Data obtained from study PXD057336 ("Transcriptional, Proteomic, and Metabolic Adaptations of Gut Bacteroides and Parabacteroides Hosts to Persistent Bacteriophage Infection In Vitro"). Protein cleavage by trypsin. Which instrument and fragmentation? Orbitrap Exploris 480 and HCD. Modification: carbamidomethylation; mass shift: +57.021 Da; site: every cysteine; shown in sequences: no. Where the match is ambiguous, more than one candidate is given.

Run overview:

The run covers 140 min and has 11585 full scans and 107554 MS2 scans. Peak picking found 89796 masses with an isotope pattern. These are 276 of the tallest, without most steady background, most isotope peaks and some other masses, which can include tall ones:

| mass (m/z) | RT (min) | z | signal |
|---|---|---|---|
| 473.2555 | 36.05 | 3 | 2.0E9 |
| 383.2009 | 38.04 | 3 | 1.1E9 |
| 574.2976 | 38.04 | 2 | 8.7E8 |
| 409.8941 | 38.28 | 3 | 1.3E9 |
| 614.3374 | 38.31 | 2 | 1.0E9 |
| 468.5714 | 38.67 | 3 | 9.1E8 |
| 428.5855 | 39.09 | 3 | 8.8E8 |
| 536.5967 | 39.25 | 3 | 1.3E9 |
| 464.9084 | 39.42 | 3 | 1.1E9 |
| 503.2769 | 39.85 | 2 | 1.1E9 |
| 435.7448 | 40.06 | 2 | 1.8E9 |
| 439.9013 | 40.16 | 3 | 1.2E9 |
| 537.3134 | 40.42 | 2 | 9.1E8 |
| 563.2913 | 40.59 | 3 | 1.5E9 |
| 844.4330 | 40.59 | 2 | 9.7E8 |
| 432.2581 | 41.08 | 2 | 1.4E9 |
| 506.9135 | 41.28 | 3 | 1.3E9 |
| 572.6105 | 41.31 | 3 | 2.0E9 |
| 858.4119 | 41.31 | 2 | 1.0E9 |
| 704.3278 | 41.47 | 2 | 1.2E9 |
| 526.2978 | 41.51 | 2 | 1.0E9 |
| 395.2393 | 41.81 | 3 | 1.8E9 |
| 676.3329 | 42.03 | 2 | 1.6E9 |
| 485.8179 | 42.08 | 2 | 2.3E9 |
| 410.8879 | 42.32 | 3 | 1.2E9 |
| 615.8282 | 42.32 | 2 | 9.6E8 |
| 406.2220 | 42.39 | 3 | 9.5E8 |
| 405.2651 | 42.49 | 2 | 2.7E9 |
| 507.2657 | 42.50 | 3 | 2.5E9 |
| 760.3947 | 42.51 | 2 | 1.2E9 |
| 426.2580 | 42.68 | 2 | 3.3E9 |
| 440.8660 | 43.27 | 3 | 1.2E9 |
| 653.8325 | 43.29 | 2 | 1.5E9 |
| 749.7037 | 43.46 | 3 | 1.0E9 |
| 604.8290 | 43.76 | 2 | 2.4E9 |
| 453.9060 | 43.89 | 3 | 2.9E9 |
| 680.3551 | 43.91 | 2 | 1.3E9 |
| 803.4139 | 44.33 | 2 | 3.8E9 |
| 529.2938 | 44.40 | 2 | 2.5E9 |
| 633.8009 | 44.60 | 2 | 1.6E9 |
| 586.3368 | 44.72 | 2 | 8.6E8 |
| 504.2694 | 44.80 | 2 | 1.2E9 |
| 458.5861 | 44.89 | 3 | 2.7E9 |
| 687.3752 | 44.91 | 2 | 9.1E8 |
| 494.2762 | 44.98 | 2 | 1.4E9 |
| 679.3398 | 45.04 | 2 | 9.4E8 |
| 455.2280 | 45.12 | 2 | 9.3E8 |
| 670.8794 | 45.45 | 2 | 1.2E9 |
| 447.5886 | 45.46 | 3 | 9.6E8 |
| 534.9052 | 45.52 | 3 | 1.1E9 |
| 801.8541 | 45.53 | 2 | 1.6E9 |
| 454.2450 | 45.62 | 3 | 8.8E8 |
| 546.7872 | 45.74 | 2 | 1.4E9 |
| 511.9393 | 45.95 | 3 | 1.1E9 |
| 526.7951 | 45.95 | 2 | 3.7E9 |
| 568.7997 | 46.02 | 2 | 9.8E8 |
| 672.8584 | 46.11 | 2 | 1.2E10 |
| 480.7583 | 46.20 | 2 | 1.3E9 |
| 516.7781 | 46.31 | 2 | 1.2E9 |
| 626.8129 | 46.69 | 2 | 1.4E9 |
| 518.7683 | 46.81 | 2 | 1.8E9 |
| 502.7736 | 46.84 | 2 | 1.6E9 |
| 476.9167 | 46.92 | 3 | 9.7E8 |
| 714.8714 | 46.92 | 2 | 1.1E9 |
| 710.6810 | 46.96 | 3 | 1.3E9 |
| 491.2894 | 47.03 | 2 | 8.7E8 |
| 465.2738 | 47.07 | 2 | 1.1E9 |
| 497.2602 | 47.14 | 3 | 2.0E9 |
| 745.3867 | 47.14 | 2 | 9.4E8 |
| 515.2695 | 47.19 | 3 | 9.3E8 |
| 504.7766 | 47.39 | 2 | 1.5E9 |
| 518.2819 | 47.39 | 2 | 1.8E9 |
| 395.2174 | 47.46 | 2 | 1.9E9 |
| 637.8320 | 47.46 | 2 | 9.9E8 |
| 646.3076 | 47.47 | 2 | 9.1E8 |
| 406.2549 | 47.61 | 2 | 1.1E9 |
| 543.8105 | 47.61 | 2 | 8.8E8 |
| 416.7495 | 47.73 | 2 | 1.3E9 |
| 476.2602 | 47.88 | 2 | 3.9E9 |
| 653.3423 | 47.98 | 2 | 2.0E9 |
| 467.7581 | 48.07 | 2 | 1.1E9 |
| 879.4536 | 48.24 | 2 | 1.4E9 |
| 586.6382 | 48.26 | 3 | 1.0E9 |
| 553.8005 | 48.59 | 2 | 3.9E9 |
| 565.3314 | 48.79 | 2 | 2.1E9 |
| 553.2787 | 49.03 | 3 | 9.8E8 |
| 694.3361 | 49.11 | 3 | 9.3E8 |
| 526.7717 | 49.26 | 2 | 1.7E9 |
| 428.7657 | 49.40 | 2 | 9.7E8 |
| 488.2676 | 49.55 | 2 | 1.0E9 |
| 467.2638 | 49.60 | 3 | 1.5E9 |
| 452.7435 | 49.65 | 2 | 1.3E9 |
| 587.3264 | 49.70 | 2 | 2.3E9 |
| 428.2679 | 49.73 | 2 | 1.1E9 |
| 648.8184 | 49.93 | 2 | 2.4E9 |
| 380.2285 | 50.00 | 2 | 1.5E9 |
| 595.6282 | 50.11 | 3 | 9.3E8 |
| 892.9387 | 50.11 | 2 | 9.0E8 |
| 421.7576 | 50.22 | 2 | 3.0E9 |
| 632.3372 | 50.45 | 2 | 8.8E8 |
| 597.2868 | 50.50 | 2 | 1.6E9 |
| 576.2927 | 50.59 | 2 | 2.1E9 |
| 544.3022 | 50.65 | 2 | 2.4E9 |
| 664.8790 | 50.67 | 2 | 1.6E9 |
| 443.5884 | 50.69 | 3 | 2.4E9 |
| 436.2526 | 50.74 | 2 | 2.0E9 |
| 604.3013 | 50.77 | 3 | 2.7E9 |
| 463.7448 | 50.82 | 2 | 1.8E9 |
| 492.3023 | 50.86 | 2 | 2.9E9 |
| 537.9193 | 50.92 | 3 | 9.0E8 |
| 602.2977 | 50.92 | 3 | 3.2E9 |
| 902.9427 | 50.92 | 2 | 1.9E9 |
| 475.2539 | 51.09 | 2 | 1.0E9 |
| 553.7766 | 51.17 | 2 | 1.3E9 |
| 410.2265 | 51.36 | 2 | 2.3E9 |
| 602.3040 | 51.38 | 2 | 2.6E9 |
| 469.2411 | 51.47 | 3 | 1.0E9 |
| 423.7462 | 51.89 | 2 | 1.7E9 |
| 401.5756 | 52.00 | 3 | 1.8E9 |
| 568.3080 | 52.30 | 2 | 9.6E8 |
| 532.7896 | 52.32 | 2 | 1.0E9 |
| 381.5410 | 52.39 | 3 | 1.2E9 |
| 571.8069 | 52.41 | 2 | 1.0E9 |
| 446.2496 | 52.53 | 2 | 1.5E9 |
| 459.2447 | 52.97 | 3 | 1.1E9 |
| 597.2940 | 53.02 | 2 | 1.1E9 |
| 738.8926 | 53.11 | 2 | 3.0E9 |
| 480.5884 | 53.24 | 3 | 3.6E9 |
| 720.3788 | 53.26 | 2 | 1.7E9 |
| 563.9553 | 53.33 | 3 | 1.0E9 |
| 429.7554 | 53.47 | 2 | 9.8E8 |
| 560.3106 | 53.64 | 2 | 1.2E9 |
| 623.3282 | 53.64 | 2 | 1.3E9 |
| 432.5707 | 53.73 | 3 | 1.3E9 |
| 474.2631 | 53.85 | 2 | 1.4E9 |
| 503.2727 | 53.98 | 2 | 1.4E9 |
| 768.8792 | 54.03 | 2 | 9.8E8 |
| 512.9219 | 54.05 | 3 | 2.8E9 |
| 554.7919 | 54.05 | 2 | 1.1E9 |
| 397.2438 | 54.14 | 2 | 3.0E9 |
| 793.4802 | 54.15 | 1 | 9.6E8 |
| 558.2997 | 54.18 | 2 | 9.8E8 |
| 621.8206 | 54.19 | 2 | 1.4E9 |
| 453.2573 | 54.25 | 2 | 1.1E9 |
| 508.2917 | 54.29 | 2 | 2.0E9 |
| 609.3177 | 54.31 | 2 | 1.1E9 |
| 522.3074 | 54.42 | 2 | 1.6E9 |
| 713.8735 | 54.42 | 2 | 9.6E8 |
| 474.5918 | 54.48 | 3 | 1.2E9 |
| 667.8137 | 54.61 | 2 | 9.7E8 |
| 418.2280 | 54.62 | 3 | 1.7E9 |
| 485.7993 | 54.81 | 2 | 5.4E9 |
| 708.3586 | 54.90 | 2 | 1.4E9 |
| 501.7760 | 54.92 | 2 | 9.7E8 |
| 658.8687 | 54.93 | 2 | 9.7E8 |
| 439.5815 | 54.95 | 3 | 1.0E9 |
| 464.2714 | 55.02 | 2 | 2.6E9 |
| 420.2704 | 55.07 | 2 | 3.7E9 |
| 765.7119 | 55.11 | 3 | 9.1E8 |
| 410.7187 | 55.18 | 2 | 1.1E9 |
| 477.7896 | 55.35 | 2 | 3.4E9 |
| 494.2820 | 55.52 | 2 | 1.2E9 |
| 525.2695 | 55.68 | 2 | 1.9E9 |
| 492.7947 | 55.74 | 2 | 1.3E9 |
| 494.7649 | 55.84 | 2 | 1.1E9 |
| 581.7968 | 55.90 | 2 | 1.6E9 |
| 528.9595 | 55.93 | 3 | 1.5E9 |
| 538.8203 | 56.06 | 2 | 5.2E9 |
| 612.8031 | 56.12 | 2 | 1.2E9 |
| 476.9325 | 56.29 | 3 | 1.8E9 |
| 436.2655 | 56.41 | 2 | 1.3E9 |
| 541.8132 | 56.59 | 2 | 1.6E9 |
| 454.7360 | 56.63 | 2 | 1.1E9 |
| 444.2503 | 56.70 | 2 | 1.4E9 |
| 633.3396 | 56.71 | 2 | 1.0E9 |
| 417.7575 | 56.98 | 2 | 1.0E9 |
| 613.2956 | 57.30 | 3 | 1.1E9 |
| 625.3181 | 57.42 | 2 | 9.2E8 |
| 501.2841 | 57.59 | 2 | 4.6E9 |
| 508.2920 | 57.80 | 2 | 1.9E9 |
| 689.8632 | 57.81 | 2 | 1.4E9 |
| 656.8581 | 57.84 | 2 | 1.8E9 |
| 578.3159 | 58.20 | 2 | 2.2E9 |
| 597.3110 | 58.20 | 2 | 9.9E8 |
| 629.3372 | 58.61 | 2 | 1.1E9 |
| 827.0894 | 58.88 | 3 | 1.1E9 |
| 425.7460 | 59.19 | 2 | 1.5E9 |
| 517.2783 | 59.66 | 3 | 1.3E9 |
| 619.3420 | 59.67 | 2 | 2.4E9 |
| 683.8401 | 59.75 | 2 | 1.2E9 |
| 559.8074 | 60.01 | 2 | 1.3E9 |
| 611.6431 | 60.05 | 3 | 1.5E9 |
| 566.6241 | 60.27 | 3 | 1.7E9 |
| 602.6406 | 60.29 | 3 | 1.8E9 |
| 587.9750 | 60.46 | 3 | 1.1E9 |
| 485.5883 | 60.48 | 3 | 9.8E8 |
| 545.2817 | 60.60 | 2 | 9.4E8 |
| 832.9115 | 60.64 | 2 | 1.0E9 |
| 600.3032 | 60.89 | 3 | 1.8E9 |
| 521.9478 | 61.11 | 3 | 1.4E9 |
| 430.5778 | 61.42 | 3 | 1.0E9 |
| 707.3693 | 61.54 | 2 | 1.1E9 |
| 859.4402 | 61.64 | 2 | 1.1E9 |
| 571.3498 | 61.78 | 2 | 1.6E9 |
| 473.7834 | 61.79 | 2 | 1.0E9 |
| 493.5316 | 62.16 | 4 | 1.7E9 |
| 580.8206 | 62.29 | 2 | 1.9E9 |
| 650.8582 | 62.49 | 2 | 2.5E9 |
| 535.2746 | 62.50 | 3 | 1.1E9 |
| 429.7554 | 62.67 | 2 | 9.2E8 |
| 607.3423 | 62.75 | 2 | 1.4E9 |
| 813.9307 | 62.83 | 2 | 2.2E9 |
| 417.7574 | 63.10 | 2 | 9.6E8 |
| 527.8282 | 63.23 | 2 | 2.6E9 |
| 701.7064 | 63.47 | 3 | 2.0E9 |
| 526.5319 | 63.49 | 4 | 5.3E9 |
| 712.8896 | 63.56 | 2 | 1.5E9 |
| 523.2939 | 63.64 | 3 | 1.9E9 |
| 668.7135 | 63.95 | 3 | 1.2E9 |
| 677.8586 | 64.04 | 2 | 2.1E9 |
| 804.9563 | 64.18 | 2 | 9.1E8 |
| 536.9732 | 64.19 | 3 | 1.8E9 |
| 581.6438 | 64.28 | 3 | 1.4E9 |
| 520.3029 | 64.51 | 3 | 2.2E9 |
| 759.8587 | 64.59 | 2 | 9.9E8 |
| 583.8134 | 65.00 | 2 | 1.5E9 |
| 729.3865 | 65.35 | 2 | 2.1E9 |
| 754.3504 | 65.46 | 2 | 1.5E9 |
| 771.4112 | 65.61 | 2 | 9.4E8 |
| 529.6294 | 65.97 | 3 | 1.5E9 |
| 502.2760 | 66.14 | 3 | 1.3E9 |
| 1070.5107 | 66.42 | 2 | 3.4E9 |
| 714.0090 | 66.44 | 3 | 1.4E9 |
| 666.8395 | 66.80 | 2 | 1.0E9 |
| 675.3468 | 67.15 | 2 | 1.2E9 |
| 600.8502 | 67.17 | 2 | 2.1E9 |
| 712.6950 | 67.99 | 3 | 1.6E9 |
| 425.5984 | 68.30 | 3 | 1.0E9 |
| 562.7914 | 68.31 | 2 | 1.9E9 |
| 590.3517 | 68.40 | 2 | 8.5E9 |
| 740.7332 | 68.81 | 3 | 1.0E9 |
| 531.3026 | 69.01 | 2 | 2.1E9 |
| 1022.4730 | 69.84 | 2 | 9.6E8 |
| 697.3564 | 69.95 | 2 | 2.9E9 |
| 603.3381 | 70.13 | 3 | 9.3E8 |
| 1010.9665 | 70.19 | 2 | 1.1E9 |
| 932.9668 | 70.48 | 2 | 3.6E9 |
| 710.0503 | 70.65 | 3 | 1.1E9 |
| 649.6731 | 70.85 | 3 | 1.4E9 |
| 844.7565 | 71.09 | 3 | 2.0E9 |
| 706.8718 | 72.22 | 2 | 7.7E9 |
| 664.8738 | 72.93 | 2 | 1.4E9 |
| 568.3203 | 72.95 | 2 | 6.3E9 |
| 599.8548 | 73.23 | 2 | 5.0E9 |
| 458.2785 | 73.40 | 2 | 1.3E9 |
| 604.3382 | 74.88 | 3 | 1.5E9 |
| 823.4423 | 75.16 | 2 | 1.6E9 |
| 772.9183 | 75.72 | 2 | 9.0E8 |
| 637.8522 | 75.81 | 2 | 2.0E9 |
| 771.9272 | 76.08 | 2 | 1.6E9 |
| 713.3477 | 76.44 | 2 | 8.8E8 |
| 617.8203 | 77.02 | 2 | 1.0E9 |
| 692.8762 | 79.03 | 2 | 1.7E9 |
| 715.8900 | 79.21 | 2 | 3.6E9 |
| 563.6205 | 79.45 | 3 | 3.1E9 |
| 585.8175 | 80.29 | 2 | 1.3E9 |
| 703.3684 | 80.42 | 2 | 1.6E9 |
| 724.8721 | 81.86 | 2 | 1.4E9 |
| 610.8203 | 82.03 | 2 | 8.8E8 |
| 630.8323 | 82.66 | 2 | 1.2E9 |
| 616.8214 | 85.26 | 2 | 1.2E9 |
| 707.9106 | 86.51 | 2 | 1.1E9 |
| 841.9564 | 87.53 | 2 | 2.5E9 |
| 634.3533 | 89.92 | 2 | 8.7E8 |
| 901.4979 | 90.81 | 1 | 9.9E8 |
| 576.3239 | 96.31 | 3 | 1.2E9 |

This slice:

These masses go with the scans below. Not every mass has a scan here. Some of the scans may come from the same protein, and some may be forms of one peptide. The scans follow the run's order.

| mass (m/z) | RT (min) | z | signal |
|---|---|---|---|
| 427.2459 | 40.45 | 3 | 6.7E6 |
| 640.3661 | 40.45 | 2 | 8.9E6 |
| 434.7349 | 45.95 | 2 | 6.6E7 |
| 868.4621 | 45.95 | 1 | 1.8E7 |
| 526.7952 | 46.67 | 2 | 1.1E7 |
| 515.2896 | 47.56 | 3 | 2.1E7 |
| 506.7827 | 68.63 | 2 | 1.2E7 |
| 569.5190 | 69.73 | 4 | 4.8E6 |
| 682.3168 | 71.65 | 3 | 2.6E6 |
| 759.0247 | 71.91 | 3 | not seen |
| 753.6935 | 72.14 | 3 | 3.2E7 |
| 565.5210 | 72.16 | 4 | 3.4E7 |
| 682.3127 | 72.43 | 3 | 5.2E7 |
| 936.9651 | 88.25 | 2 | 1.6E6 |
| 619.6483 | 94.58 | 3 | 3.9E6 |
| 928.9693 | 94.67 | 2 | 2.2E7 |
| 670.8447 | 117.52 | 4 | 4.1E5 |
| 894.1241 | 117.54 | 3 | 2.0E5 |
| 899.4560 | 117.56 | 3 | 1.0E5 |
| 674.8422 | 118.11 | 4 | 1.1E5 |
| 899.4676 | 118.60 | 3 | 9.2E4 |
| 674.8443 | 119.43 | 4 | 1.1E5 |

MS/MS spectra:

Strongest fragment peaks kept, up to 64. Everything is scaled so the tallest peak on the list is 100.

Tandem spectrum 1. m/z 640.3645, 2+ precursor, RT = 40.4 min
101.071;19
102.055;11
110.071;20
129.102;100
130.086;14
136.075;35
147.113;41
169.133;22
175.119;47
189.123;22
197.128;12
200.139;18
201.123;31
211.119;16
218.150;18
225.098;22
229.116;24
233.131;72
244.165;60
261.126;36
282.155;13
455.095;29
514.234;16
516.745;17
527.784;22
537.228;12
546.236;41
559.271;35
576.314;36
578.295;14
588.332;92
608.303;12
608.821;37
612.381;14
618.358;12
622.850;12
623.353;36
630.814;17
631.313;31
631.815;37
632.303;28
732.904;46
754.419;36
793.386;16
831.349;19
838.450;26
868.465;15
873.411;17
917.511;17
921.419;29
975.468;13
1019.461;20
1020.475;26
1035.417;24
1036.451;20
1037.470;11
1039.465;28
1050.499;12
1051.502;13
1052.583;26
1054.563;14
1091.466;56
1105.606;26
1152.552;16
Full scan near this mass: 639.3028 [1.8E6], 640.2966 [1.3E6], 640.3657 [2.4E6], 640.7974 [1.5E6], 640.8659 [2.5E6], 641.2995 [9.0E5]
Marked peaks: 175.119 y1, 754.419 y7, 868.465 y8, 1052.583 y10, 838.450 b8, 1105.606 b11, 211.119 b2-NH3, 282.155 b3-NH3
Top candidate: ARALNPTNPVAR [90%]
Protein: Pyruvate:ferredoxin (Flavodoxin) oxidoreductase (nifJ, A0AAQ0LLQ6, Bacteroides intestinalis)

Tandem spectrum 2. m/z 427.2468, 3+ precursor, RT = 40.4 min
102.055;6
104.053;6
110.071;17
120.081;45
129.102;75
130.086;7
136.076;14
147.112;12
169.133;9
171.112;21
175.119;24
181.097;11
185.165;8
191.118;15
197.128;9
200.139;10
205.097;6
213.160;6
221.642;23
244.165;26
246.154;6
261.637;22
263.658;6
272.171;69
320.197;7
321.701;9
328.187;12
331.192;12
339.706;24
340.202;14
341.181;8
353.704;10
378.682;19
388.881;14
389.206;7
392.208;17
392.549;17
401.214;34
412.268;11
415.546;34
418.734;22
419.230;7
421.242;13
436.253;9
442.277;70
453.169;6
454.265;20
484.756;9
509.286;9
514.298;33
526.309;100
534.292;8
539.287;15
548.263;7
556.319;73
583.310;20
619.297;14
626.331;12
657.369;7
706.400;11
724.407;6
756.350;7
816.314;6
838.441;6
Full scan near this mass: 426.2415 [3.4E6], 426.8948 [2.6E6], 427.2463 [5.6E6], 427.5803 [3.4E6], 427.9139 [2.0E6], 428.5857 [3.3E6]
Marked peaks: 175.119 y1, 246.154 y2, 442.277 y4, 221.642 y4++, 556.319 y5, 657.369 y6, 412.268 b4, 526.309 b5, 263.658 b5++, 724.407 b7, 509.286 b5-NH3, 706.400 b7-H2O, 353.704 b7-H2O++, 421.242 precursor-H2O+++
Top candidate: ARALNPTNPVAR [99%]
Protein: Pyruvate:ferredoxin (Flavodoxin) oxidoreductase (nifJ, A0AAQ0LLQ6, Bacteroides intestinalis)

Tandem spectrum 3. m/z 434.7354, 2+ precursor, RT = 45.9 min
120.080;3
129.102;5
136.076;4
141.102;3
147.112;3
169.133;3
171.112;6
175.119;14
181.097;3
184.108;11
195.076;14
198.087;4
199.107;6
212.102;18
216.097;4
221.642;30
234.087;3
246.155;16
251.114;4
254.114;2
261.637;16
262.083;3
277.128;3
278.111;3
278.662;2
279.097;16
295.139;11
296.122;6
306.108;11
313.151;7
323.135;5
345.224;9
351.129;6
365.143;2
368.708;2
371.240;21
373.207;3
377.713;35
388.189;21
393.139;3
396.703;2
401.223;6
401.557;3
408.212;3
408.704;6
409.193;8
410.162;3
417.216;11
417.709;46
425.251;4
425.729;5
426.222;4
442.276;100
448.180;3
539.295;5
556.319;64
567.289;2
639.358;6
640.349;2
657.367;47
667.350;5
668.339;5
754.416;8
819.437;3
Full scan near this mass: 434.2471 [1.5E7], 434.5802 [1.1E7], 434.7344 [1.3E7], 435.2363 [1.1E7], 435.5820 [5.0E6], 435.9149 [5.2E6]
Against scan 2, the neutral mass is about 411.26 Da lighter. The peaks in common include scan 2's y1, y2, y4, y4++, y5 and y6. Moved by the same mass: that scan's b7 to 313.151 (b3 here).
Marked peaks: 175.119 y1, 246.155 y2, 345.224 y3, 442.276 y4, 221.642 y4++, 556.319 y5, 278.662 y5++, 657.367 y6, 754.416 y7, 377.713 y7++, 212.102 b2, 313.151 b3, 425.251 y4-NH3, 539.295 y5-NH3, 639.358 y6-H2O, 368.708 y7-H2O++, 195.076 b2-NH3, 295.139 b3-H2O, 296.122 b3-NH3, 410.162 b4-NH3, 184.108 a2, 425.729 precursor-H2O++, 426.222 precursor-NH3++, 171.112 VA internal, 181.097 PT-H2O internal, 198.087 TN-H2O internal, 199.107 PT internal, 216.097 TN internal
Top candidate: NPTNPVAR [99%]
Protein: Pyruvate:ferredoxin (Flavodoxin) oxidoreductase (nifJ, A0AAQ0LLQ6, Bacteroides intestinalis)

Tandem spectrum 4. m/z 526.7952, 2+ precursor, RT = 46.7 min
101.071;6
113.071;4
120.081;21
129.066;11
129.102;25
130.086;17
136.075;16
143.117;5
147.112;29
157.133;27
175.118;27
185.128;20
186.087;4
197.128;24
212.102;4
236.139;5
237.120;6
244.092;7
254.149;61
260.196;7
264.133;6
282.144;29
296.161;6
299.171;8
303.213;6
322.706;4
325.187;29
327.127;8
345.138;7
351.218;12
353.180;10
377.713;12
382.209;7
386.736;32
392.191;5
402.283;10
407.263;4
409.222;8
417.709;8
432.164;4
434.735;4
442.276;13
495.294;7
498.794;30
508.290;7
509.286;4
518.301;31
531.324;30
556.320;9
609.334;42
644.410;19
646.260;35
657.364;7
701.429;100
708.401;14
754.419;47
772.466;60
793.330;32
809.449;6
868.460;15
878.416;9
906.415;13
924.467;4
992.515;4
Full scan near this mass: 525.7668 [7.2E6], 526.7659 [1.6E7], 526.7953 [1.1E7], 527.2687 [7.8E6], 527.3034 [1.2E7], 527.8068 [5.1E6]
Compared with scan 3, the neutral mass is about 184.12 Da heavier. Shared peaks include scan 3's y1, y4, y5, y6, y7 and y7++.
Marked peaks: 175.118 y1, 442.276 y4, 556.320 y5, 657.364 y6, 754.419 y7, 377.713 y7++, 868.460 y8, 434.735 y8++, 185.128 b2, 299.171 b3, 282.144 b3-NH3, 157.133 a2, 325.187 LNP internal, 382.209 NPVA internal
Top candidate: ALNPTNPVAR [99%]
Protein: Pyruvate:ferredoxin (Flavodoxin) oxidoreductase (nifJ, A0AAQ0LLQ6, Bacteroides intestinalis)
Probably co-isolated: AGDTVTVAYR [z=2] - 129.066 b2, 244.092 b3, 345.138 b4, 508.290 y4, 609.334 y5, 708.401 y6, 809.449 y7

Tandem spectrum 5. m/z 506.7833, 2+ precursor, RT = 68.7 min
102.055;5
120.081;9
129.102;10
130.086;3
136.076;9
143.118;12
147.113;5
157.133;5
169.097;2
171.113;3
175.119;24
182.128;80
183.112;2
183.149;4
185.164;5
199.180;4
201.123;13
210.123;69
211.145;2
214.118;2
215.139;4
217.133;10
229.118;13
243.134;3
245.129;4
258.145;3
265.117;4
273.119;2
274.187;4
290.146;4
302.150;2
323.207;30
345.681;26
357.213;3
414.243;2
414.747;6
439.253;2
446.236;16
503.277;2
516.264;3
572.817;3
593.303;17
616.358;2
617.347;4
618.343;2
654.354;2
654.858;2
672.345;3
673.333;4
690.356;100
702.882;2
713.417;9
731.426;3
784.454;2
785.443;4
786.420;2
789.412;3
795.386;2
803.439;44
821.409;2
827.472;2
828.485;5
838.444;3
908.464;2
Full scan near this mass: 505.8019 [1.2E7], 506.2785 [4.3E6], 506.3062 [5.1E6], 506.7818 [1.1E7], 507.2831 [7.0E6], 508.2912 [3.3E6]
Marked peaks: 147.113 y1, 503.277 y4, 616.358 y5, 713.417 y6, 357.213 y6++, 784.454 y7, 229.118 b2, 129.102 y1-H2O, 130.086 y1-NH3, 258.145 y2-NH3, 201.123 a2
Top candidate: DLAPLIDQK [75%]
Protein: Pyruvate:ferredoxin (Flavodoxin) oxidoreductase (nifJ, A0AAQ0LLQ6, Bacteroides intestinalis), if the peptide is right

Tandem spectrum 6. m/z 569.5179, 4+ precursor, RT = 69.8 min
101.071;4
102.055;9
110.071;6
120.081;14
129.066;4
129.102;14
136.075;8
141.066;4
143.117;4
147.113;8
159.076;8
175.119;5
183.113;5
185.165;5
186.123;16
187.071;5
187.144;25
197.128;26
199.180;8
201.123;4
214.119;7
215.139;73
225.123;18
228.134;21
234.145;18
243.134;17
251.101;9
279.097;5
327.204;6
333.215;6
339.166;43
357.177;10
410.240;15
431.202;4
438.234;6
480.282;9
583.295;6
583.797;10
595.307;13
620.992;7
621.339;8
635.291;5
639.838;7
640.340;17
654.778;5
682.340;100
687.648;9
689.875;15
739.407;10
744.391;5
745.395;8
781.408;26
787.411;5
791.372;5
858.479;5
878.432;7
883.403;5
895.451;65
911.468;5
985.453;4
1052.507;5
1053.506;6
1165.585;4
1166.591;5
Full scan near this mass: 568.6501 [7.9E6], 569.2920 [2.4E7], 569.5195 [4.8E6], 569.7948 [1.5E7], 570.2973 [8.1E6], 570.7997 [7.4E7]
Marked peaks: 175.119 y1, 654.778 y11++, 687.648 y18+++, 215.139 b2, 197.128 b2-H2O, 187.144 a2, 101.071 immonium Q, 110.071 immonium H, 120.081 immonium F
Top candidate: TLASHALCIFGDHQDVM[Oxidation]STR [60%]
Protein: Pyruvate:ferredoxin (Flavodoxin) oxidoreductase (nifJ, A0AAQ0LLQ6, Bacteroides intestinalis), if the peptide is right
Probably co-isolated: EINVSDFVSK [z=2] - 147.113 y1, 234.145 y2, 243.134 b2, 333.215 y3, 357.177 b3, 480.282 y4, 595.307 y5, 682.340 y6, 781.408 y7, 895.451 y8

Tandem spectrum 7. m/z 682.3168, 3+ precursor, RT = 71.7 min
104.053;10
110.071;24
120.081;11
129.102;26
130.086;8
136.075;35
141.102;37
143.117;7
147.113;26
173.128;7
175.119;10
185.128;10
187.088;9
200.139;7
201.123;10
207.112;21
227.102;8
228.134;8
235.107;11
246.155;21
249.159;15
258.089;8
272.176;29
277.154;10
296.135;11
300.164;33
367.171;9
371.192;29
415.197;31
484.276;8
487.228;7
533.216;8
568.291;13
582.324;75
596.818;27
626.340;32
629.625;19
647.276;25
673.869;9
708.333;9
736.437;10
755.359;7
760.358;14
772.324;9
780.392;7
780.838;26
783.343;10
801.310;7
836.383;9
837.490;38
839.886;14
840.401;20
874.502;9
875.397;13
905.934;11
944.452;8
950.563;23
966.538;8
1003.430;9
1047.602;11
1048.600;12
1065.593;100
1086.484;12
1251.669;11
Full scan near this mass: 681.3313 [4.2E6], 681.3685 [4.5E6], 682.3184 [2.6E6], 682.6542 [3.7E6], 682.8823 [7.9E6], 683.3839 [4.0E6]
Marked peaks: 175.119 y1, 708.333 y6, 836.383 y7, 487.228 y8++, 783.343 y13++, 839.886 y14++, 875.397 y15++, 629.625 y16+++, 296.135 b3, 367.171 b4, 104.053 immonium M, 110.071 immonium H, 120.081 immonium F
Top candidate: ASHALCIFGDHQDVMSTR [90%]
Protein: Pyruvate:ferredoxin (Flavodoxin) oxidoreductase (nifJ, A0AAQ0LLQ6, Bacteroides intestinalis)

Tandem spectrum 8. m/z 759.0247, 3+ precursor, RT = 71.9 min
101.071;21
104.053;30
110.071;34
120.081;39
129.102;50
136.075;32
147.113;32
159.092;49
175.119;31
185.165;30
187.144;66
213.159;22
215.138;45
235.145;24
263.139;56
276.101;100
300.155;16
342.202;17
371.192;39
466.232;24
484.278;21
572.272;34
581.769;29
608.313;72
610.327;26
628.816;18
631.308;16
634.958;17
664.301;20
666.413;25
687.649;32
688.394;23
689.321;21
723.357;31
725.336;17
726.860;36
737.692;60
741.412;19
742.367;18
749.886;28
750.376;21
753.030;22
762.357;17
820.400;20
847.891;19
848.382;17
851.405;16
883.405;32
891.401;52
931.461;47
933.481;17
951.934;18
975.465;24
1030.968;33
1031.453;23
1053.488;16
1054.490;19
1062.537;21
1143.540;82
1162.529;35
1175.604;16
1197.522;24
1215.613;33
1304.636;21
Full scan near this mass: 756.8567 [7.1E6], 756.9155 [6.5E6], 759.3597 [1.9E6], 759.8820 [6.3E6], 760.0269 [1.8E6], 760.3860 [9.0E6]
Marked peaks: 175.119 y1, 847.891 y14++, 951.934 y16++, 1030.968 y18++, 687.649 y18+++, 215.138 b2, 187.144 a2, 737.692 precursor-CH4SO+++, 753.030 precursor-H2O+++, 101.071 immonium Q, 104.053 immonium M, 110.071 immonium H, 120.081 immonium F
Top candidate: TLASHALCIFGDHQDVM[Oxidation]STR [90%]
Protein: Pyruvate:ferredoxin (Flavodoxin) oxidoreductase (nifJ, A0AAQ0LLQ6, Bacteroides intestinalis)

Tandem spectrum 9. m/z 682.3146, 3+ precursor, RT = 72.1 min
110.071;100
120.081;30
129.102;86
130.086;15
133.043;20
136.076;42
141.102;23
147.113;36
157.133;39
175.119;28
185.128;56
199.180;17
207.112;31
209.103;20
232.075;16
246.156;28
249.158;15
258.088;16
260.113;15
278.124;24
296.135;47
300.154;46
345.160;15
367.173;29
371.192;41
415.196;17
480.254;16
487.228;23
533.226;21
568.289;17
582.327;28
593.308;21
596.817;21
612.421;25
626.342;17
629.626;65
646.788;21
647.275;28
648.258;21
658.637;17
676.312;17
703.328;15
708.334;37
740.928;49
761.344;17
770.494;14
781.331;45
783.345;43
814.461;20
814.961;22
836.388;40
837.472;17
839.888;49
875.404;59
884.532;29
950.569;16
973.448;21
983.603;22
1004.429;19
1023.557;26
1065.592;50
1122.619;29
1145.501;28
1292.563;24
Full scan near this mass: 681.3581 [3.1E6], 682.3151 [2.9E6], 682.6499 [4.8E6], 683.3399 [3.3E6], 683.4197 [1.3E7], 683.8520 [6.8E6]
The same precursor as scan 7 and at about the same time. The peaks in common include that scan's y1, y6, y7, y8++, y13++, y14++, y15++ and y16+++.
Marked peaks: 175.119 y1, 593.308 y5, 708.334 y6, 836.388 y7, 973.448 y8, 487.228 y8++, 1145.501 y10, 1292.563 y11, 646.788 y11++, 703.328 y12++, 783.345 y13++, 839.888 y14++, 875.404 y15++, 629.626 y16+++, 658.637 y17+++, 296.135 b3, 367.173 b4, 480.254 b5, 278.124 b3-H2O, 676.312 precursor-H2O+++, 345.160 ALC internal, 110.071 immonium H, 120.081 immonium F, 133.043 immonium C(cam)
Top candidate: ASHALCIFGDHQDVMSTR [99%]
Protein: Pyruvate:ferredoxin (Flavodoxin) oxidoreductase (nifJ, A0AAQ0LLQ6, Bacteroides intestinalis)

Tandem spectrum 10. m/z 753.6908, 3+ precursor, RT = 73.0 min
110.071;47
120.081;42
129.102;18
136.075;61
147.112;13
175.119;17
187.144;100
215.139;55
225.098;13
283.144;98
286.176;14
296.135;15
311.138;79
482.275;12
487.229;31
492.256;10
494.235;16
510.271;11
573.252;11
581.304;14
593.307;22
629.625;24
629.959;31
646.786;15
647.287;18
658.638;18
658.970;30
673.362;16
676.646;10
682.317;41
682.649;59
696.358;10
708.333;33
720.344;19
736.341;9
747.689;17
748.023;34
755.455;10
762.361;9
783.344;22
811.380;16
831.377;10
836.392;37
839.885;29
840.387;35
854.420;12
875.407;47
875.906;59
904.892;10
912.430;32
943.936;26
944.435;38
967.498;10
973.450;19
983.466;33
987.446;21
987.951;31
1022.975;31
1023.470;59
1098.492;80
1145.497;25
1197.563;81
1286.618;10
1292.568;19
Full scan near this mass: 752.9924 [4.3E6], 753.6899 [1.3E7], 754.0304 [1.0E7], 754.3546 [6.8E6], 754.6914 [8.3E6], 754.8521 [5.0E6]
Against scan 8, the neutral mass is about 16.00 Da lighter. Shared peaks include that scan's b2 and y1. Moved by the same mass, divided by the ion's charge: that scan's y14++ to 839.885, y16++ to 943.936, y18++ to 1022.975, y18+++ to 682.317.
Marked peaks: 175.119 y1, 494.235 y4, 593.307 y5, 708.333 y6, 836.392 y7, 973.450 y8, 487.229 y8++, 1145.497 y10, 573.252 y10++, 1292.568 y11, 646.786 y11++, 783.344 y13++, 839.885 y14++, 875.407 y15++, 943.936 y16++, 987.446 y17++, 658.638 y17+++, 1022.975 y18++, 682.317 y18+++, 215.139 b2, 286.176 b3, 510.271 b5, 581.304 b6, 854.420 b8, 967.498 b9, 1286.618 b12, 831.377 y14-NH3++, 492.256 b5-H2O, 187.144 a2, 747.689 precursor-H2O+++, 748.023 precursor-NH3+++, 225.098 SH internal, 296.135 ASH internal, 110.071 immonium H, 120.081 immonium F, 647.287 y11++ 13C, 658.970 y17+++ 13C, 682.649 y18+++ 13C, 840.387 y14++ 13C, 875.906 y15++ 13C, 944.435 y16++ 13C, 987.951 y17++ 13C, 1023.470 y18++ 13C
Top candidate: TLASHALCIFGDHQDVMSTR [99%]
Protein: Pyruvate:ferredoxin (Flavodoxin) oxidoreductase (nifJ, A0AAQ0LLQ6, Bacteroides intestinalis)
Probably co-isolated: YFVDATDEGYTVK [z=2] - 147.112 y1, 311.138 b2, 696.358 y6, 811.380 y7, 912.430 y8, 983.466 y9, 1098.492 y10, 1197.563 y11

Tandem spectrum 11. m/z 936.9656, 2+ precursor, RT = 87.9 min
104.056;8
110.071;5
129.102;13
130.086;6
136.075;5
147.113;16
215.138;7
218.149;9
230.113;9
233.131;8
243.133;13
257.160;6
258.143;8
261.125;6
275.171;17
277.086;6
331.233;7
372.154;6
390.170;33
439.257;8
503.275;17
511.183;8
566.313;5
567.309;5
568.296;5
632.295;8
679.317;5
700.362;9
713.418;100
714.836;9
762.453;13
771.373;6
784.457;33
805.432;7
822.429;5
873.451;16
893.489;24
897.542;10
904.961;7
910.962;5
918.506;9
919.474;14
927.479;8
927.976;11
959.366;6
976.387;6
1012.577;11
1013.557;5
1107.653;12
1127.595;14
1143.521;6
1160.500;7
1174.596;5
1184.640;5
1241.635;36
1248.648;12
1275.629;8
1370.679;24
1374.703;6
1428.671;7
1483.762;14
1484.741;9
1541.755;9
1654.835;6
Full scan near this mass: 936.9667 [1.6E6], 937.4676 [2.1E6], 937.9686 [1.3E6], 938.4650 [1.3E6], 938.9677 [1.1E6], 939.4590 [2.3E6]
Marked peaks: 147.113 y1, 275.171 y2, 503.275 y4, 713.418 y6, 784.457 y7, 897.542 y8, 1012.577 y9, 1127.595 y10, 1241.635 y11, 1370.679 y12, 243.133 b2, 390.170 b3, 632.295 b5, 976.387 b8, 1160.500 b10, 129.102 y1-H2O, 130.086 y1-NH3, 257.160 y2-H2O, 258.143 y2-NH3, 372.154 b3-H2O, 439.257 b4-CH4SO, 568.296 b5-CH4SO, 959.366 b8-NH3, 215.138 a2, 904.961 precursor-CH4SO++, 233.131 M[Oxidation]L-CO internal, 261.125 M[Oxidation]L internal, 277.086 EM[Oxidation] internal, 567.309 PLIDQ internal
Top candidate: IEM[Oxidation]LENDDLAPLIDQK [99%]
Protein: Pyruvate:ferredoxin (Flavodoxin) oxidoreductase (nifJ, A0AAQ0LLQ6, Bacteroides intestinalis)

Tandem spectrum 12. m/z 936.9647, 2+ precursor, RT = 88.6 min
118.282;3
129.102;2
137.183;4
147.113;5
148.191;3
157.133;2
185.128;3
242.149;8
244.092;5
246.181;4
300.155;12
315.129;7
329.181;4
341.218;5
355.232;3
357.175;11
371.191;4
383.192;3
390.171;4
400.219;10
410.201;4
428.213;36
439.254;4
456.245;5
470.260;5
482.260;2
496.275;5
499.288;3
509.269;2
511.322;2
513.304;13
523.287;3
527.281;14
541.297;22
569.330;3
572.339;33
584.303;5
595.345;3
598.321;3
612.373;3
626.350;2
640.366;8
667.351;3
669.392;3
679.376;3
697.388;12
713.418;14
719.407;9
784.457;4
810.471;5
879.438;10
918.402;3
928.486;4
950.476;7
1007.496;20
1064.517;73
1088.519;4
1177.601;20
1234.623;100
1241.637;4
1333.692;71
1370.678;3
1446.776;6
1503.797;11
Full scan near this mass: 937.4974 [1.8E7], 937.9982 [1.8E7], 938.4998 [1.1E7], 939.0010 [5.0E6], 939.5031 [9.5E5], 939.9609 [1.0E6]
Same precursor as scan 11. The peaks in common include scan 11's b3, y1, y6, y7 and y11.
Marked peaks: 147.113 y1, 713.418 y6, 784.457 y7, 1241.637 y11, 390.171 b3, 129.102 y1-H2O, 439.254 b4-CH4SO
Top candidate: IEM[Oxidation]LENDDLAPLIDQK [90%]
Protein: Pyruvate:ferredoxin (Flavodoxin) oxidoreductase (nifJ, A0AAQ0LLQ6, Bacteroides intestinalis)
Probably co-isolated: IADAGIVGLGGACFPTQVK [z=2] - 185.128 b2, 246.181 y2, 300.155 b3, 371.191 b4, 428.213 b5, 541.297 b6, 572.339 y5, 640.366 b7, 697.388 b8, 719.407 y6, 810.471 b9, 879.438 y7, 950.476 y8, 1007.496 y9, 1064.517 y10, 1177.601 y11, 1234.623 y12, 1333.692 y13, 1446.776 y14, 1503.797 y15

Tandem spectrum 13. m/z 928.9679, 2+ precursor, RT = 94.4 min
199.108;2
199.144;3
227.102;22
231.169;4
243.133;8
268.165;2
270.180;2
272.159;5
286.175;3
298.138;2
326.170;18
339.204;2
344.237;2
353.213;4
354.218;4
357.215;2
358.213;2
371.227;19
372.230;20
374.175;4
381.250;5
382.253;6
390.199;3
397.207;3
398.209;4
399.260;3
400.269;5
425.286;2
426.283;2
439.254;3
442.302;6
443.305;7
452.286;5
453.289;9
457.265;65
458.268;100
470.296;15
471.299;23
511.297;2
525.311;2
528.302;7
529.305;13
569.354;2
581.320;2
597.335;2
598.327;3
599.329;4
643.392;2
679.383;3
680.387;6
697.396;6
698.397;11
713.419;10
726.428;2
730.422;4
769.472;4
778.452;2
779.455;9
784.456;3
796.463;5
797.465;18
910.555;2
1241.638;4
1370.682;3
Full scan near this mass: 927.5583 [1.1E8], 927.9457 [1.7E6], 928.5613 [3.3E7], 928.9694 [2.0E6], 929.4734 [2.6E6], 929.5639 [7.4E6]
Compared with scan 12, this peptide measures about 15.99 Da lighter. Recurring here: that scan's y6, y7 and y11. Moved by the same mass: that scan's b3 to 374.175.
Marked peaks: 390.199 y3, 713.419 y6, 784.456 y7, 1241.638 y11, 1370.682 y12, 243.133 b2, 374.175 b3
Top candidate: IEMLENDDLAPLIDQK [90%]
Protein: Pyruvate:ferredoxin (Flavodoxin) oxidoreductase (nifJ, A0AAQ0LLQ6, Bacteroides intestinalis)

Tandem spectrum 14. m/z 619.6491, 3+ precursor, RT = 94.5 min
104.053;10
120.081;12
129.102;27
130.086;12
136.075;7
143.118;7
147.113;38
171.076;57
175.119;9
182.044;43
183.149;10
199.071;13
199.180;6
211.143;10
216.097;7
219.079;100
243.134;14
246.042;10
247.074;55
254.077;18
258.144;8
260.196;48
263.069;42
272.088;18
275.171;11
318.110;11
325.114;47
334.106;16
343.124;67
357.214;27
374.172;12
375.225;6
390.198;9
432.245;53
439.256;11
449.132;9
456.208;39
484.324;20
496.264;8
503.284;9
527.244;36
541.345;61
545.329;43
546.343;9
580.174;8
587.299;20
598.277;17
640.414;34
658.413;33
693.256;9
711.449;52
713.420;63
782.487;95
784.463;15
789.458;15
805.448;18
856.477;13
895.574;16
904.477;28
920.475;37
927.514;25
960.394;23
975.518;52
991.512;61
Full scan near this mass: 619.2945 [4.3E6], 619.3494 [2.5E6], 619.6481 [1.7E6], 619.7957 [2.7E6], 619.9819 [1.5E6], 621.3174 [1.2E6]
Same neutral mass as scan 13, at another charge and at about the same time. Recurring here: scan 13's b2, b3, y3, y6 and y7.
Marked peaks: 147.113 y1, 275.171 y2, 390.198 y3, 503.284 y4, 713.420 y6, 357.214 y6++, 784.463 y7, 243.134 b2, 374.172 b3, 960.394 b8, 129.102 y1-H2O, 130.086 y1-NH3, 258.144 y2-NH3, 104.053 immonium M
Top candidate: IEMLENDDLAPLIDQK [90%]
Protein: Pyruvate:ferredoxin (Flavodoxin) oxidoreductase (nifJ, A0AAQ0LLQ6, Bacteroides intestinalis)
Probably co-isolated: DM[Oxidation]ADMLLGDIK [z=2] - 260.196 y2, 263.069 b2, 334.106 b3, 375.225 y3, 432.245 y4, 449.132 b4, 545.329 y5, 580.174 b5, 658.413 y6, 693.256 b6, 789.458 y7, 904.477 y8, 975.518 y9

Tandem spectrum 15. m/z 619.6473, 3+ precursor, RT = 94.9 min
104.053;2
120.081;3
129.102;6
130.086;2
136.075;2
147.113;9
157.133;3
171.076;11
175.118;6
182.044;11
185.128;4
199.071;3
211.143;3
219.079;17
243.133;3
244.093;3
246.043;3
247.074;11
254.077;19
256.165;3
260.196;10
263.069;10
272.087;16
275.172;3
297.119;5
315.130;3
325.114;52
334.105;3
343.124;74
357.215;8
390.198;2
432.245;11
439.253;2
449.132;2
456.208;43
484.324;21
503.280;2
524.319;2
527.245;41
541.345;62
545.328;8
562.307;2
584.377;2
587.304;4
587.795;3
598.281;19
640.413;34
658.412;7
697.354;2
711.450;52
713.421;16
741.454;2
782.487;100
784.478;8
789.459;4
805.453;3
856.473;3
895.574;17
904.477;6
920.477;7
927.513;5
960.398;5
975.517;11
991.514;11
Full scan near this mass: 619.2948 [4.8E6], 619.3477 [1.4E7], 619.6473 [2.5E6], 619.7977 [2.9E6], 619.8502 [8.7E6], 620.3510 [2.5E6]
Same neutral mass as scan 13, at another charge. Shared peaks include that scan's b2, y3 and y6.
Marked peaks: 147.113 y1, 275.172 y2, 390.198 y3, 503.280 y4, 713.421 y6, 357.215 y6++, 243.133 b2, 960.398 b8, 129.102 y1-H2O, 130.086 y1-NH3, 104.053 immonium M
Top candidate: IEMLENDDLAPLIDQK [90%]
Protein: Pyruvate:ferredoxin (Flavodoxin) oxidoreductase (nifJ, A0AAQ0LLQ6, Bacteroides intestinalis)
Probably co-isolated: DM[Oxidation]ADMLLGDIK [z=2] - 260.196 y2, 263.069 b2, 334.105 b3, 432.245 y4, 449.132 b4, 545.328 y5, 658.412 y6, 789.459 y7, 904.477 y8, 975.517 y9

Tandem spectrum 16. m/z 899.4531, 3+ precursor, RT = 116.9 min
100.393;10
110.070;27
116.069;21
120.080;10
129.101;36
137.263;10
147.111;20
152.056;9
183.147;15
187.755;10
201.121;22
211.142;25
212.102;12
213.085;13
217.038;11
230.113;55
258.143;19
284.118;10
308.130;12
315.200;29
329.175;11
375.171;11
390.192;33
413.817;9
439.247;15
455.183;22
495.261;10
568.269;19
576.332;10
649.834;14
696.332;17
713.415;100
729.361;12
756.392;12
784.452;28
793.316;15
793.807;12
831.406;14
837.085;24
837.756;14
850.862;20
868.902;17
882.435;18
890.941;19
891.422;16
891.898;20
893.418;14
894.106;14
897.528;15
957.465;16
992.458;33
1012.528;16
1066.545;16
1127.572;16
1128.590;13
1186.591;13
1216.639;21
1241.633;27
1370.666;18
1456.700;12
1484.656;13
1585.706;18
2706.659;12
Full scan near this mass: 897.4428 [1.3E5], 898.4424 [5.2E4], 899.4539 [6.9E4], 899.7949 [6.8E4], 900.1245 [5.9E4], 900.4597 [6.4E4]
Against scan 11, the neutral mass is about 823.42 Da heavier. Recurring here: that scan's y1, y6, y7, y8, y10, y11 and y12. Moved by the same mass: scan 11's b2 to 1066.545 (b9 here).
Marked peaks: 147.111 y1, 390.192 y3, 713.415 y6, 784.452 y7, 897.528 y8, 1127.572 y10, 1241.633 y11, 1370.666 y12, 455.183 b4, 568.269 b5, 696.332 b6, 1066.545 b9, 992.458 b17++, 129.101 y1-H2O, 258.143 y2-NH3, 308.130 b3-H2O, 891.898 b15-NH3++, 439.247 PLID internal, 110.070 immonium H
Top candidate: TSHEIQKIEM[Oxidation]LENDDLAPLIDQK [99%]
Protein: Pyruvate:ferredoxin (Flavodoxin) oxidoreductase (nifJ, A0AAQ0LLQ6, Bacteroides intestinalis)

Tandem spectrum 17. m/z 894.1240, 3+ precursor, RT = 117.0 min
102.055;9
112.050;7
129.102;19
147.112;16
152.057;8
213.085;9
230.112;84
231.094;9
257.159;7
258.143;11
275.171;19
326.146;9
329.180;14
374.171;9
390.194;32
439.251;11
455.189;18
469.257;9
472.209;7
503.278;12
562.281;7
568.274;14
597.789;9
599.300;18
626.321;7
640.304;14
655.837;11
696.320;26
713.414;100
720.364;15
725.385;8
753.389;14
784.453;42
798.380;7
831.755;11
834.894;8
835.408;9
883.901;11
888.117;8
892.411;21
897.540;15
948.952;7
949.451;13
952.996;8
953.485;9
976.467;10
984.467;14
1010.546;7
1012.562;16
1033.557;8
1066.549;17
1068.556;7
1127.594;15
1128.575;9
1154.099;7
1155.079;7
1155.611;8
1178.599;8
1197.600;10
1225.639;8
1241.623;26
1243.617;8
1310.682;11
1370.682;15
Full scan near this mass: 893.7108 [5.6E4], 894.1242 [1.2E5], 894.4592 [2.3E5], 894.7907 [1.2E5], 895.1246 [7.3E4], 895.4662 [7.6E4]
Against scan 16, this peptide measures about 15.99 Da lighter. Shared peaks include scan 16's y1, y3, y6, y7, y8, y10, y11 and y12. Moved by the same mass, divided by the ion's charge: scan 16's b17++ to 984.467.
Marked peaks: 147.112 y1, 275.171 y2, 390.194 y3, 503.278 y4, 713.414 y6, 784.453 y7, 897.540 y8, 1012.562 y9, 1127.594 y10, 1241.623 y11, 1370.682 y12, 326.146 b3, 455.189 b4, 568.274 b5, 696.320 b6, 469.257 b8++, 1066.549 b9, 1197.600 b10, 599.300 b10++, 1310.682 b11, 655.837 b11++, 720.364 b12++, 834.894 b14++, 892.411 b15++, 948.952 b16++, 984.467 b17++, 129.102 y1-H2O, 257.159 y2-H2O, 258.143 y2-NH3, 883.901 b15-NH3++, 888.117 precursor-H2O+++, 374.171 IEM internal, 439.251 PLID internal, 102.055 immonium E, 949.451 b16++ 13C
Top candidate: TSHEIQKIEMLENDDLAPLIDQK [99%]
Protein: Pyruvate:ferredoxin (Flavodoxin) oxidoreductase (nifJ, A0AAQ0LLQ6, Bacteroides intestinalis)

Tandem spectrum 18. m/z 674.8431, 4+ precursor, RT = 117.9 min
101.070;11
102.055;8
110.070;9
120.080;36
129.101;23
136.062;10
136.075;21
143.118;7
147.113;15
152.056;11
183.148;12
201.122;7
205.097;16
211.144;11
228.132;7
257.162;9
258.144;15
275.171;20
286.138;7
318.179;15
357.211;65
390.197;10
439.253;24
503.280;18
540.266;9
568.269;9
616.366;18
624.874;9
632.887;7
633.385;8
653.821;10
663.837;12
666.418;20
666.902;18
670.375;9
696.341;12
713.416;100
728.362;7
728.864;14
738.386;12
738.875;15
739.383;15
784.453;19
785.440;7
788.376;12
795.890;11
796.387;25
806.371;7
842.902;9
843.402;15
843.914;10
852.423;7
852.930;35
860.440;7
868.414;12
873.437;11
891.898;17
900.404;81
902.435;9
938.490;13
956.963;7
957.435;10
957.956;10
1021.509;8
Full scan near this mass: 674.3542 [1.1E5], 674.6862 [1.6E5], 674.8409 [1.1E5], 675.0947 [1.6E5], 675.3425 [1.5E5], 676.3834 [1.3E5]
Same neutral mass as scan 16, at another charge. The peaks in common include scan 16's b5, y1, y3, y6 and y7.
Marked peaks: 147.113 y1, 275.171 y2, 390.197 y3, 503.280 y4, 616.366 y5, 713.416 y6, 357.211 y6++, 784.453 y7, 568.269 b5, 663.837 b11++, 728.362 b12++, 842.902 b14++, 900.404 b15++, 129.101 y1-H2O, 257.162 y2-H2O, 258.144 y2-NH3, 891.898 b15-NH3++, 183.148 PL-CO internal, 211.144 PL internal, 439.253 PLID internal, 101.070 immonium Q, 102.055 immonium E, 110.070 immonium H, 843.402 b14++ 13C
Top candidate: TSHEIQKIEM[Oxidation]LENDDLAPLIDQK [99%]
Protein: Pyruvate:ferredoxin (Flavodoxin) oxidoreductase (nifJ, A0AAQ0LLQ6, Bacteroides intestinalis)

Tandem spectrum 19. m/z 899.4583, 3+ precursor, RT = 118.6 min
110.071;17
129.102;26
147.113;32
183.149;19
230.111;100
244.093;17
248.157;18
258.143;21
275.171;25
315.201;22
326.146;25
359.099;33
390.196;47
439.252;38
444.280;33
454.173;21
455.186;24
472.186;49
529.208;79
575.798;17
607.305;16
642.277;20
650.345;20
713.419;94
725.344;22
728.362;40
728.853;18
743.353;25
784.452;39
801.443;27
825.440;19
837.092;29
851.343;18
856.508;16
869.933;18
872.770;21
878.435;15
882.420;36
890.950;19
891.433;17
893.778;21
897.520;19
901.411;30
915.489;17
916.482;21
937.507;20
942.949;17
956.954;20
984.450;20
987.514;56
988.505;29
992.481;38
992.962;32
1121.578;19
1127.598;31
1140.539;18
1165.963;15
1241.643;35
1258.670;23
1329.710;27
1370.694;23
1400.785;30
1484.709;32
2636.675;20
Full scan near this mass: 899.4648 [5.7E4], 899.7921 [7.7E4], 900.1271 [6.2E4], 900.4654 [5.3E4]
Same neutral mass as scan 18, at another charge. The peaks in common include that scan's b12++, y1, y2, y3, y6 and y7.
Marked peaks: 147.113 y1, 275.171 y2, 390.196 y3, 713.419 y6, 784.452 y7, 1127.598 y10, 1241.643 y11, 1370.694 y12, 1121.578 y19++, 326.146 b3, 455.186 b4, 937.507 b8, 607.305 b10++, 728.362 b12++, 956.954 b16++, 992.481 b17++, 129.102 y1-H2O, 258.143 y2-NH3, 893.778 precursor-NH3+++, 439.252 PLID internal, 110.071 immonium H
Top candidate: TSHEIQKIEM[Oxidation]LENDDLAPLIDQK [90%]
Protein: Pyruvate:ferredoxin (Flavodoxin) oxidoreductase (nifJ, A0AAQ0LLQ6, Bacteroides intestinalis)

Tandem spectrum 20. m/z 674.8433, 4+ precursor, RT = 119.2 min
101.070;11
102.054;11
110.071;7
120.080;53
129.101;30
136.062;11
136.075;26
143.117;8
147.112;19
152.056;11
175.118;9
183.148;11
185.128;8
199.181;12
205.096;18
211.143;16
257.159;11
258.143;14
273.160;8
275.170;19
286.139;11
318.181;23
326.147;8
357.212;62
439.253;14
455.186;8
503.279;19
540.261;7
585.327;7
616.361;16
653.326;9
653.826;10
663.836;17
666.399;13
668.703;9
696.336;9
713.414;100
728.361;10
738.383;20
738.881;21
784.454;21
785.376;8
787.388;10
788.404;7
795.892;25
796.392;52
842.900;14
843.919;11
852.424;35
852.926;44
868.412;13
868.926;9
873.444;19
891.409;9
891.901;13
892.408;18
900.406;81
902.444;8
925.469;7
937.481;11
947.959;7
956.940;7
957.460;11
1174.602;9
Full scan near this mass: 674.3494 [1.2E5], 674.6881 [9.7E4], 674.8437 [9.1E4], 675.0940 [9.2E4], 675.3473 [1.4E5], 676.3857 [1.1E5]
The same precursor as scan 18. The peaks in common include scan 18's b15++, y1, y2, y4, y5, y6, y6++ and y7.
Marked peaks: 147.112 y1, 275.170 y2, 503.279 y4, 616.361 y5, 713.414 y6, 357.212 y6++, 784.454 y7, 326.147 b3, 455.186 b4, 696.336 b6, 663.836 b11++, 728.361 b12++, 785.376 b13++, 842.900 b14++, 900.406 b15++, 956.940 b16++, 129.101 y1-H2O, 257.159 y2-H2O, 258.143 y2-NH3, 891.409 b15-H2O++, 891.901 b15-NH3++, 947.959 b16-H2O++, 183.148 PL-CO internal, 185.128 LA internal, 211.143 PL internal, 439.253 PLID internal, 101.070 immonium Q, 102.054 immonium E, 110.071 immonium H, 892.408 b15-NH3++ 13C
Top candidate: TSHEIQKIEM[Oxidation]LENDDLAPLIDQK [99%]
Protein: Pyruvate:ferredoxin (Flavodoxin) oxidoreductase (nifJ, A0AAQ0LLQ6, Bacteroides intestinalis)

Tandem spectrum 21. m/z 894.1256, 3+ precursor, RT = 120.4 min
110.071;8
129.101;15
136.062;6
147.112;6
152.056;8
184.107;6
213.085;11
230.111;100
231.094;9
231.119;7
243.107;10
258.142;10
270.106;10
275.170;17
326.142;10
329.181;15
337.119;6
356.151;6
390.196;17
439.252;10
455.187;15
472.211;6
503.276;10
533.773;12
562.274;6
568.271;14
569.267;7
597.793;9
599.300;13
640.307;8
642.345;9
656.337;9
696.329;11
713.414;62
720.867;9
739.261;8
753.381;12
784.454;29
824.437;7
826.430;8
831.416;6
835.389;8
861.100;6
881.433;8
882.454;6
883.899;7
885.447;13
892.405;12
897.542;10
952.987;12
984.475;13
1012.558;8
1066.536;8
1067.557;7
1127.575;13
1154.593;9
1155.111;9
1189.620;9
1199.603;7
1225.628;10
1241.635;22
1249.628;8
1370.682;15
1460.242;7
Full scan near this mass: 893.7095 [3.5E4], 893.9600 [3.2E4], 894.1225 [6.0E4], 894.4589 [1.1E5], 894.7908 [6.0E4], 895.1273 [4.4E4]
Same precursor as scan 17, but 3 min later. The peaks in common include scan 17's y4, y6, y7, y8, y9, y10, y11 and y12.
Marked peaks: 147.112 y1, 275.170 y2, 390.196 y3, 503.276 y4, 713.414 y6, 784.454 y7, 897.542 y8, 1012.558 y9, 1127.575 y10, 1241.635 y11, 1370.682 y12, 326.142 b3, 455.187 b4, 568.271 b5, 696.329 b6, 824.437 b7, 1066.536 b9, 533.773 b9++, 599.300 b10++, 892.405 b15++, 984.475 b17++, 129.101 y1-H2O, 258.142 y2-NH3, 883.899 b15-NH3++, 439.252 PLID internal, 110.071 immonium H
Top candidate: TSHEIQKIEMLENDDLAPLIDQK [99%]
Protein: Pyruvate:ferredoxin (Flavodoxin) oxidoreductase (nifJ, A0AAQ0LLQ6, Bacteroides intestinalis)

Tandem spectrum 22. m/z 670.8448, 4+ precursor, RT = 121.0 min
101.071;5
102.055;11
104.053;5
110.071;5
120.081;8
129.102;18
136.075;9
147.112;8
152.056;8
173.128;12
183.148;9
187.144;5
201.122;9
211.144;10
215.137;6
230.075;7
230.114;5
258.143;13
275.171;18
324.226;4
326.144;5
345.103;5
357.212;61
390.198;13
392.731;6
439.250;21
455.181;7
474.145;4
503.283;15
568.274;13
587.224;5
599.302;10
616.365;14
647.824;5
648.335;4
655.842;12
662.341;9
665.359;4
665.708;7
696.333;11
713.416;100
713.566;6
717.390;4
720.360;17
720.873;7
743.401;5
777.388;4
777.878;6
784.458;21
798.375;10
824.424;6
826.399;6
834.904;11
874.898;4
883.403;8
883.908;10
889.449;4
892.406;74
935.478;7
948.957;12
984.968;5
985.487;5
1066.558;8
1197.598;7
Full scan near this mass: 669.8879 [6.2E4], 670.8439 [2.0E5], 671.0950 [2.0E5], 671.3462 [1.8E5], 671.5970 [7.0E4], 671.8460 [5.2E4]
The same neutral mass as scan 17, in a different charge state, but 4 min later. Recurring here: scan 17's b15++, b16++, y1, y2, y3, y4, y6 and y7.
Marked peaks: 147.112 y1, 275.171 y2, 390.198 y3, 503.283 y4, 616.365 y5, 713.416 y6, 357.212 y6++, 784.458 y7, 392.731 y7++, 662.341 y17+++, 326.144 b3, 455.181 b4, 568.274 b5, 696.333 b6, 824.424 b7, 1066.558 b9, 1197.598 b10, 599.302 b10++, 655.842 b11++, 720.360 b12++, 777.388 b13++, 834.904 b14++, 892.406 b15++, 948.957 b16++, 129.102 y1-H2O, 258.143 y2-NH3, 826.399 b14-NH3++, 883.403 b15-H2O++, 883.908 b15-NH3++, 183.148 PL-CO internal, 211.144 PL internal, 230.075 ND internal, 324.226 PLI internal, 345.103 NDD internal, 474.145 ENDD internal, 101.071 immonium Q, 102.055 immonium E, 104.053 immonium M, 110.071 immonium H
Top candidate: TSHEIQKIEMLENDDLAPLIDQK [99%]
Protein: Pyruvate:ferredoxin (Flavodoxin) oxidoreductase (nifJ, A0AAQ0LLQ6, Bacteroides intestinalis)

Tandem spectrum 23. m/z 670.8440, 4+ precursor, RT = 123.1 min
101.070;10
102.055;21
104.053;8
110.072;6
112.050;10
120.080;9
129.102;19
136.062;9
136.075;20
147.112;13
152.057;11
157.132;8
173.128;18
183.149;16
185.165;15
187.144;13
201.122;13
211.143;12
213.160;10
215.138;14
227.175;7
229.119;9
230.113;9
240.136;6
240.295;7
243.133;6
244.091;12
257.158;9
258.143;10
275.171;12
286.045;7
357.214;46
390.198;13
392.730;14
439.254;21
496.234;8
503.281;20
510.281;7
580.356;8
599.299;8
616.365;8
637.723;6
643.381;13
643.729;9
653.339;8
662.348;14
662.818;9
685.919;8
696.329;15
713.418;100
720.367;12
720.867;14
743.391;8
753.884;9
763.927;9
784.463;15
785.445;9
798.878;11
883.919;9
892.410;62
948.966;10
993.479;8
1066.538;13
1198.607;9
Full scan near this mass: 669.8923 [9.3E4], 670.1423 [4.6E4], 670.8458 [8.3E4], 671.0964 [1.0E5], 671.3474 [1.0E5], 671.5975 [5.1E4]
The same precursor as scan 22, but 2 min later. Shared peaks include that scan's y3, y4, y5, y6, y6++, y7, y7++ and y17+++.
Marked peaks: 147.112 y1, 275.171 y2, 390.198 y3, 503.281 y4, 616.365 y5, 713.418 y6, 357.214 y6++, 784.463 y7, 392.730 y7++, 662.348 y17+++, 696.329 b6, 599.299 b10++, 720.367 b12++, 892.410 b15++, 129.102 y1-H2O, 257.158 y2-H2O, 258.143 y2-NH3, 183.149 PL-CO internal, 201.122 DL-CO internal, 211.143 PL internal, 215.138 EI-CO internal, 227.175 LI internal, 229.119 DL internal, 243.133 EI internal, 244.091 EN internal, 439.254 PLID internal, 101.070 immonium Q, 102.055 immonium E, 104.053 immonium M, 110.072 immonium H, 720.867 b12++ 13C
Top candidate: TSHEIQKIEMLENDDLAPLIDQK [99%]
Protein: Pyruvate:ferredoxin (Flavodoxin) oxidoreductase (nifJ, A0AAQ0LLQ6, Bacteroides intestinalis)

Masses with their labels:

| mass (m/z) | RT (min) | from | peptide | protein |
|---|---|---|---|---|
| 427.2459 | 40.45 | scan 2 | ARALNPTNPVAR | nifJ |
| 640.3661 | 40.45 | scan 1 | ARALNPTNPVAR | nifJ |
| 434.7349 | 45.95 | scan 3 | NPTNPVAR | nifJ |
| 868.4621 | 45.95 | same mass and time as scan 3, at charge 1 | NPTNPVAR | nifJ |
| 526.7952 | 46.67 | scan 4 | ALNPTNPVAR | nifJ |
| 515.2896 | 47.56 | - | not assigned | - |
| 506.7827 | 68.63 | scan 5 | DLAPLIDQK (uncertain) | nifJ, if the peptide is right |
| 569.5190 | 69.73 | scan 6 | TLASHALCIFGDHQDVM[Oxidation]STR (uncertain) | nifJ, if the peptide is right |
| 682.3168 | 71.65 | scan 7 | ASHALCIFGDHQDVMSTR | nifJ |
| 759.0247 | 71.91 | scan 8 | TLASHALCIFGDHQDVM[Oxidation]STR | nifJ |
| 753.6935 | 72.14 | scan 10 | TLASHALCIFGDHQDVMSTR | nifJ |
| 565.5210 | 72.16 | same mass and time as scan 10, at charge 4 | TLASHALCIFGDHQDVMSTR | nifJ |
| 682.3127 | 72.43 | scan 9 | ASHALCIFGDHQDVMSTR | nifJ |
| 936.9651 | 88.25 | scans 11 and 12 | IEM[Oxidation]LENDDLAPLIDQK | nifJ |
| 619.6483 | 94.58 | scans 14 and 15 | IEMLENDDLAPLIDQK | nifJ |
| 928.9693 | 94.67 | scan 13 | IEMLENDDLAPLIDQK | nifJ |
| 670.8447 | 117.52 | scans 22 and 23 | TSHEIQKIEMLENDDLAPLIDQK | nifJ |
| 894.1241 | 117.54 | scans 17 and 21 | TSHEIQKIEMLENDDLAPLIDQK | nifJ |
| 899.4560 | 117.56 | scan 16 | TSHEIQKIEM[Oxidation]LENDDLAPLIDQK | nifJ |
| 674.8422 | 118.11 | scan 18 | TSHEIQKIEM[Oxidation]LENDDLAPLIDQK | nifJ |
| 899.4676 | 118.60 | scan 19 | TSHEIQKIEM[Oxidation]LENDDLAPLIDQK | nifJ |
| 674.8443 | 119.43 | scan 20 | TSHEIQKIEM[Oxidation]LENDDLAPLIDQK | nifJ |

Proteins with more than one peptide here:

- Scans 1, 2, 3, 4, 7, 8, 9, 10, 11, 12, 13, 14, 15, 16, 17, 18, 19, 20, 21, 22 and 23: 7 peptides of Pyruvate:ferredoxin (Flavodoxin) oxidoreductase (nifJ, A0AAQ0LLQ6, Bacteroides intestinalis). These scans cover residues 117-136, 178-200 and 207-218 of its 1185 residues. Scans 5 and 6 may belong here too.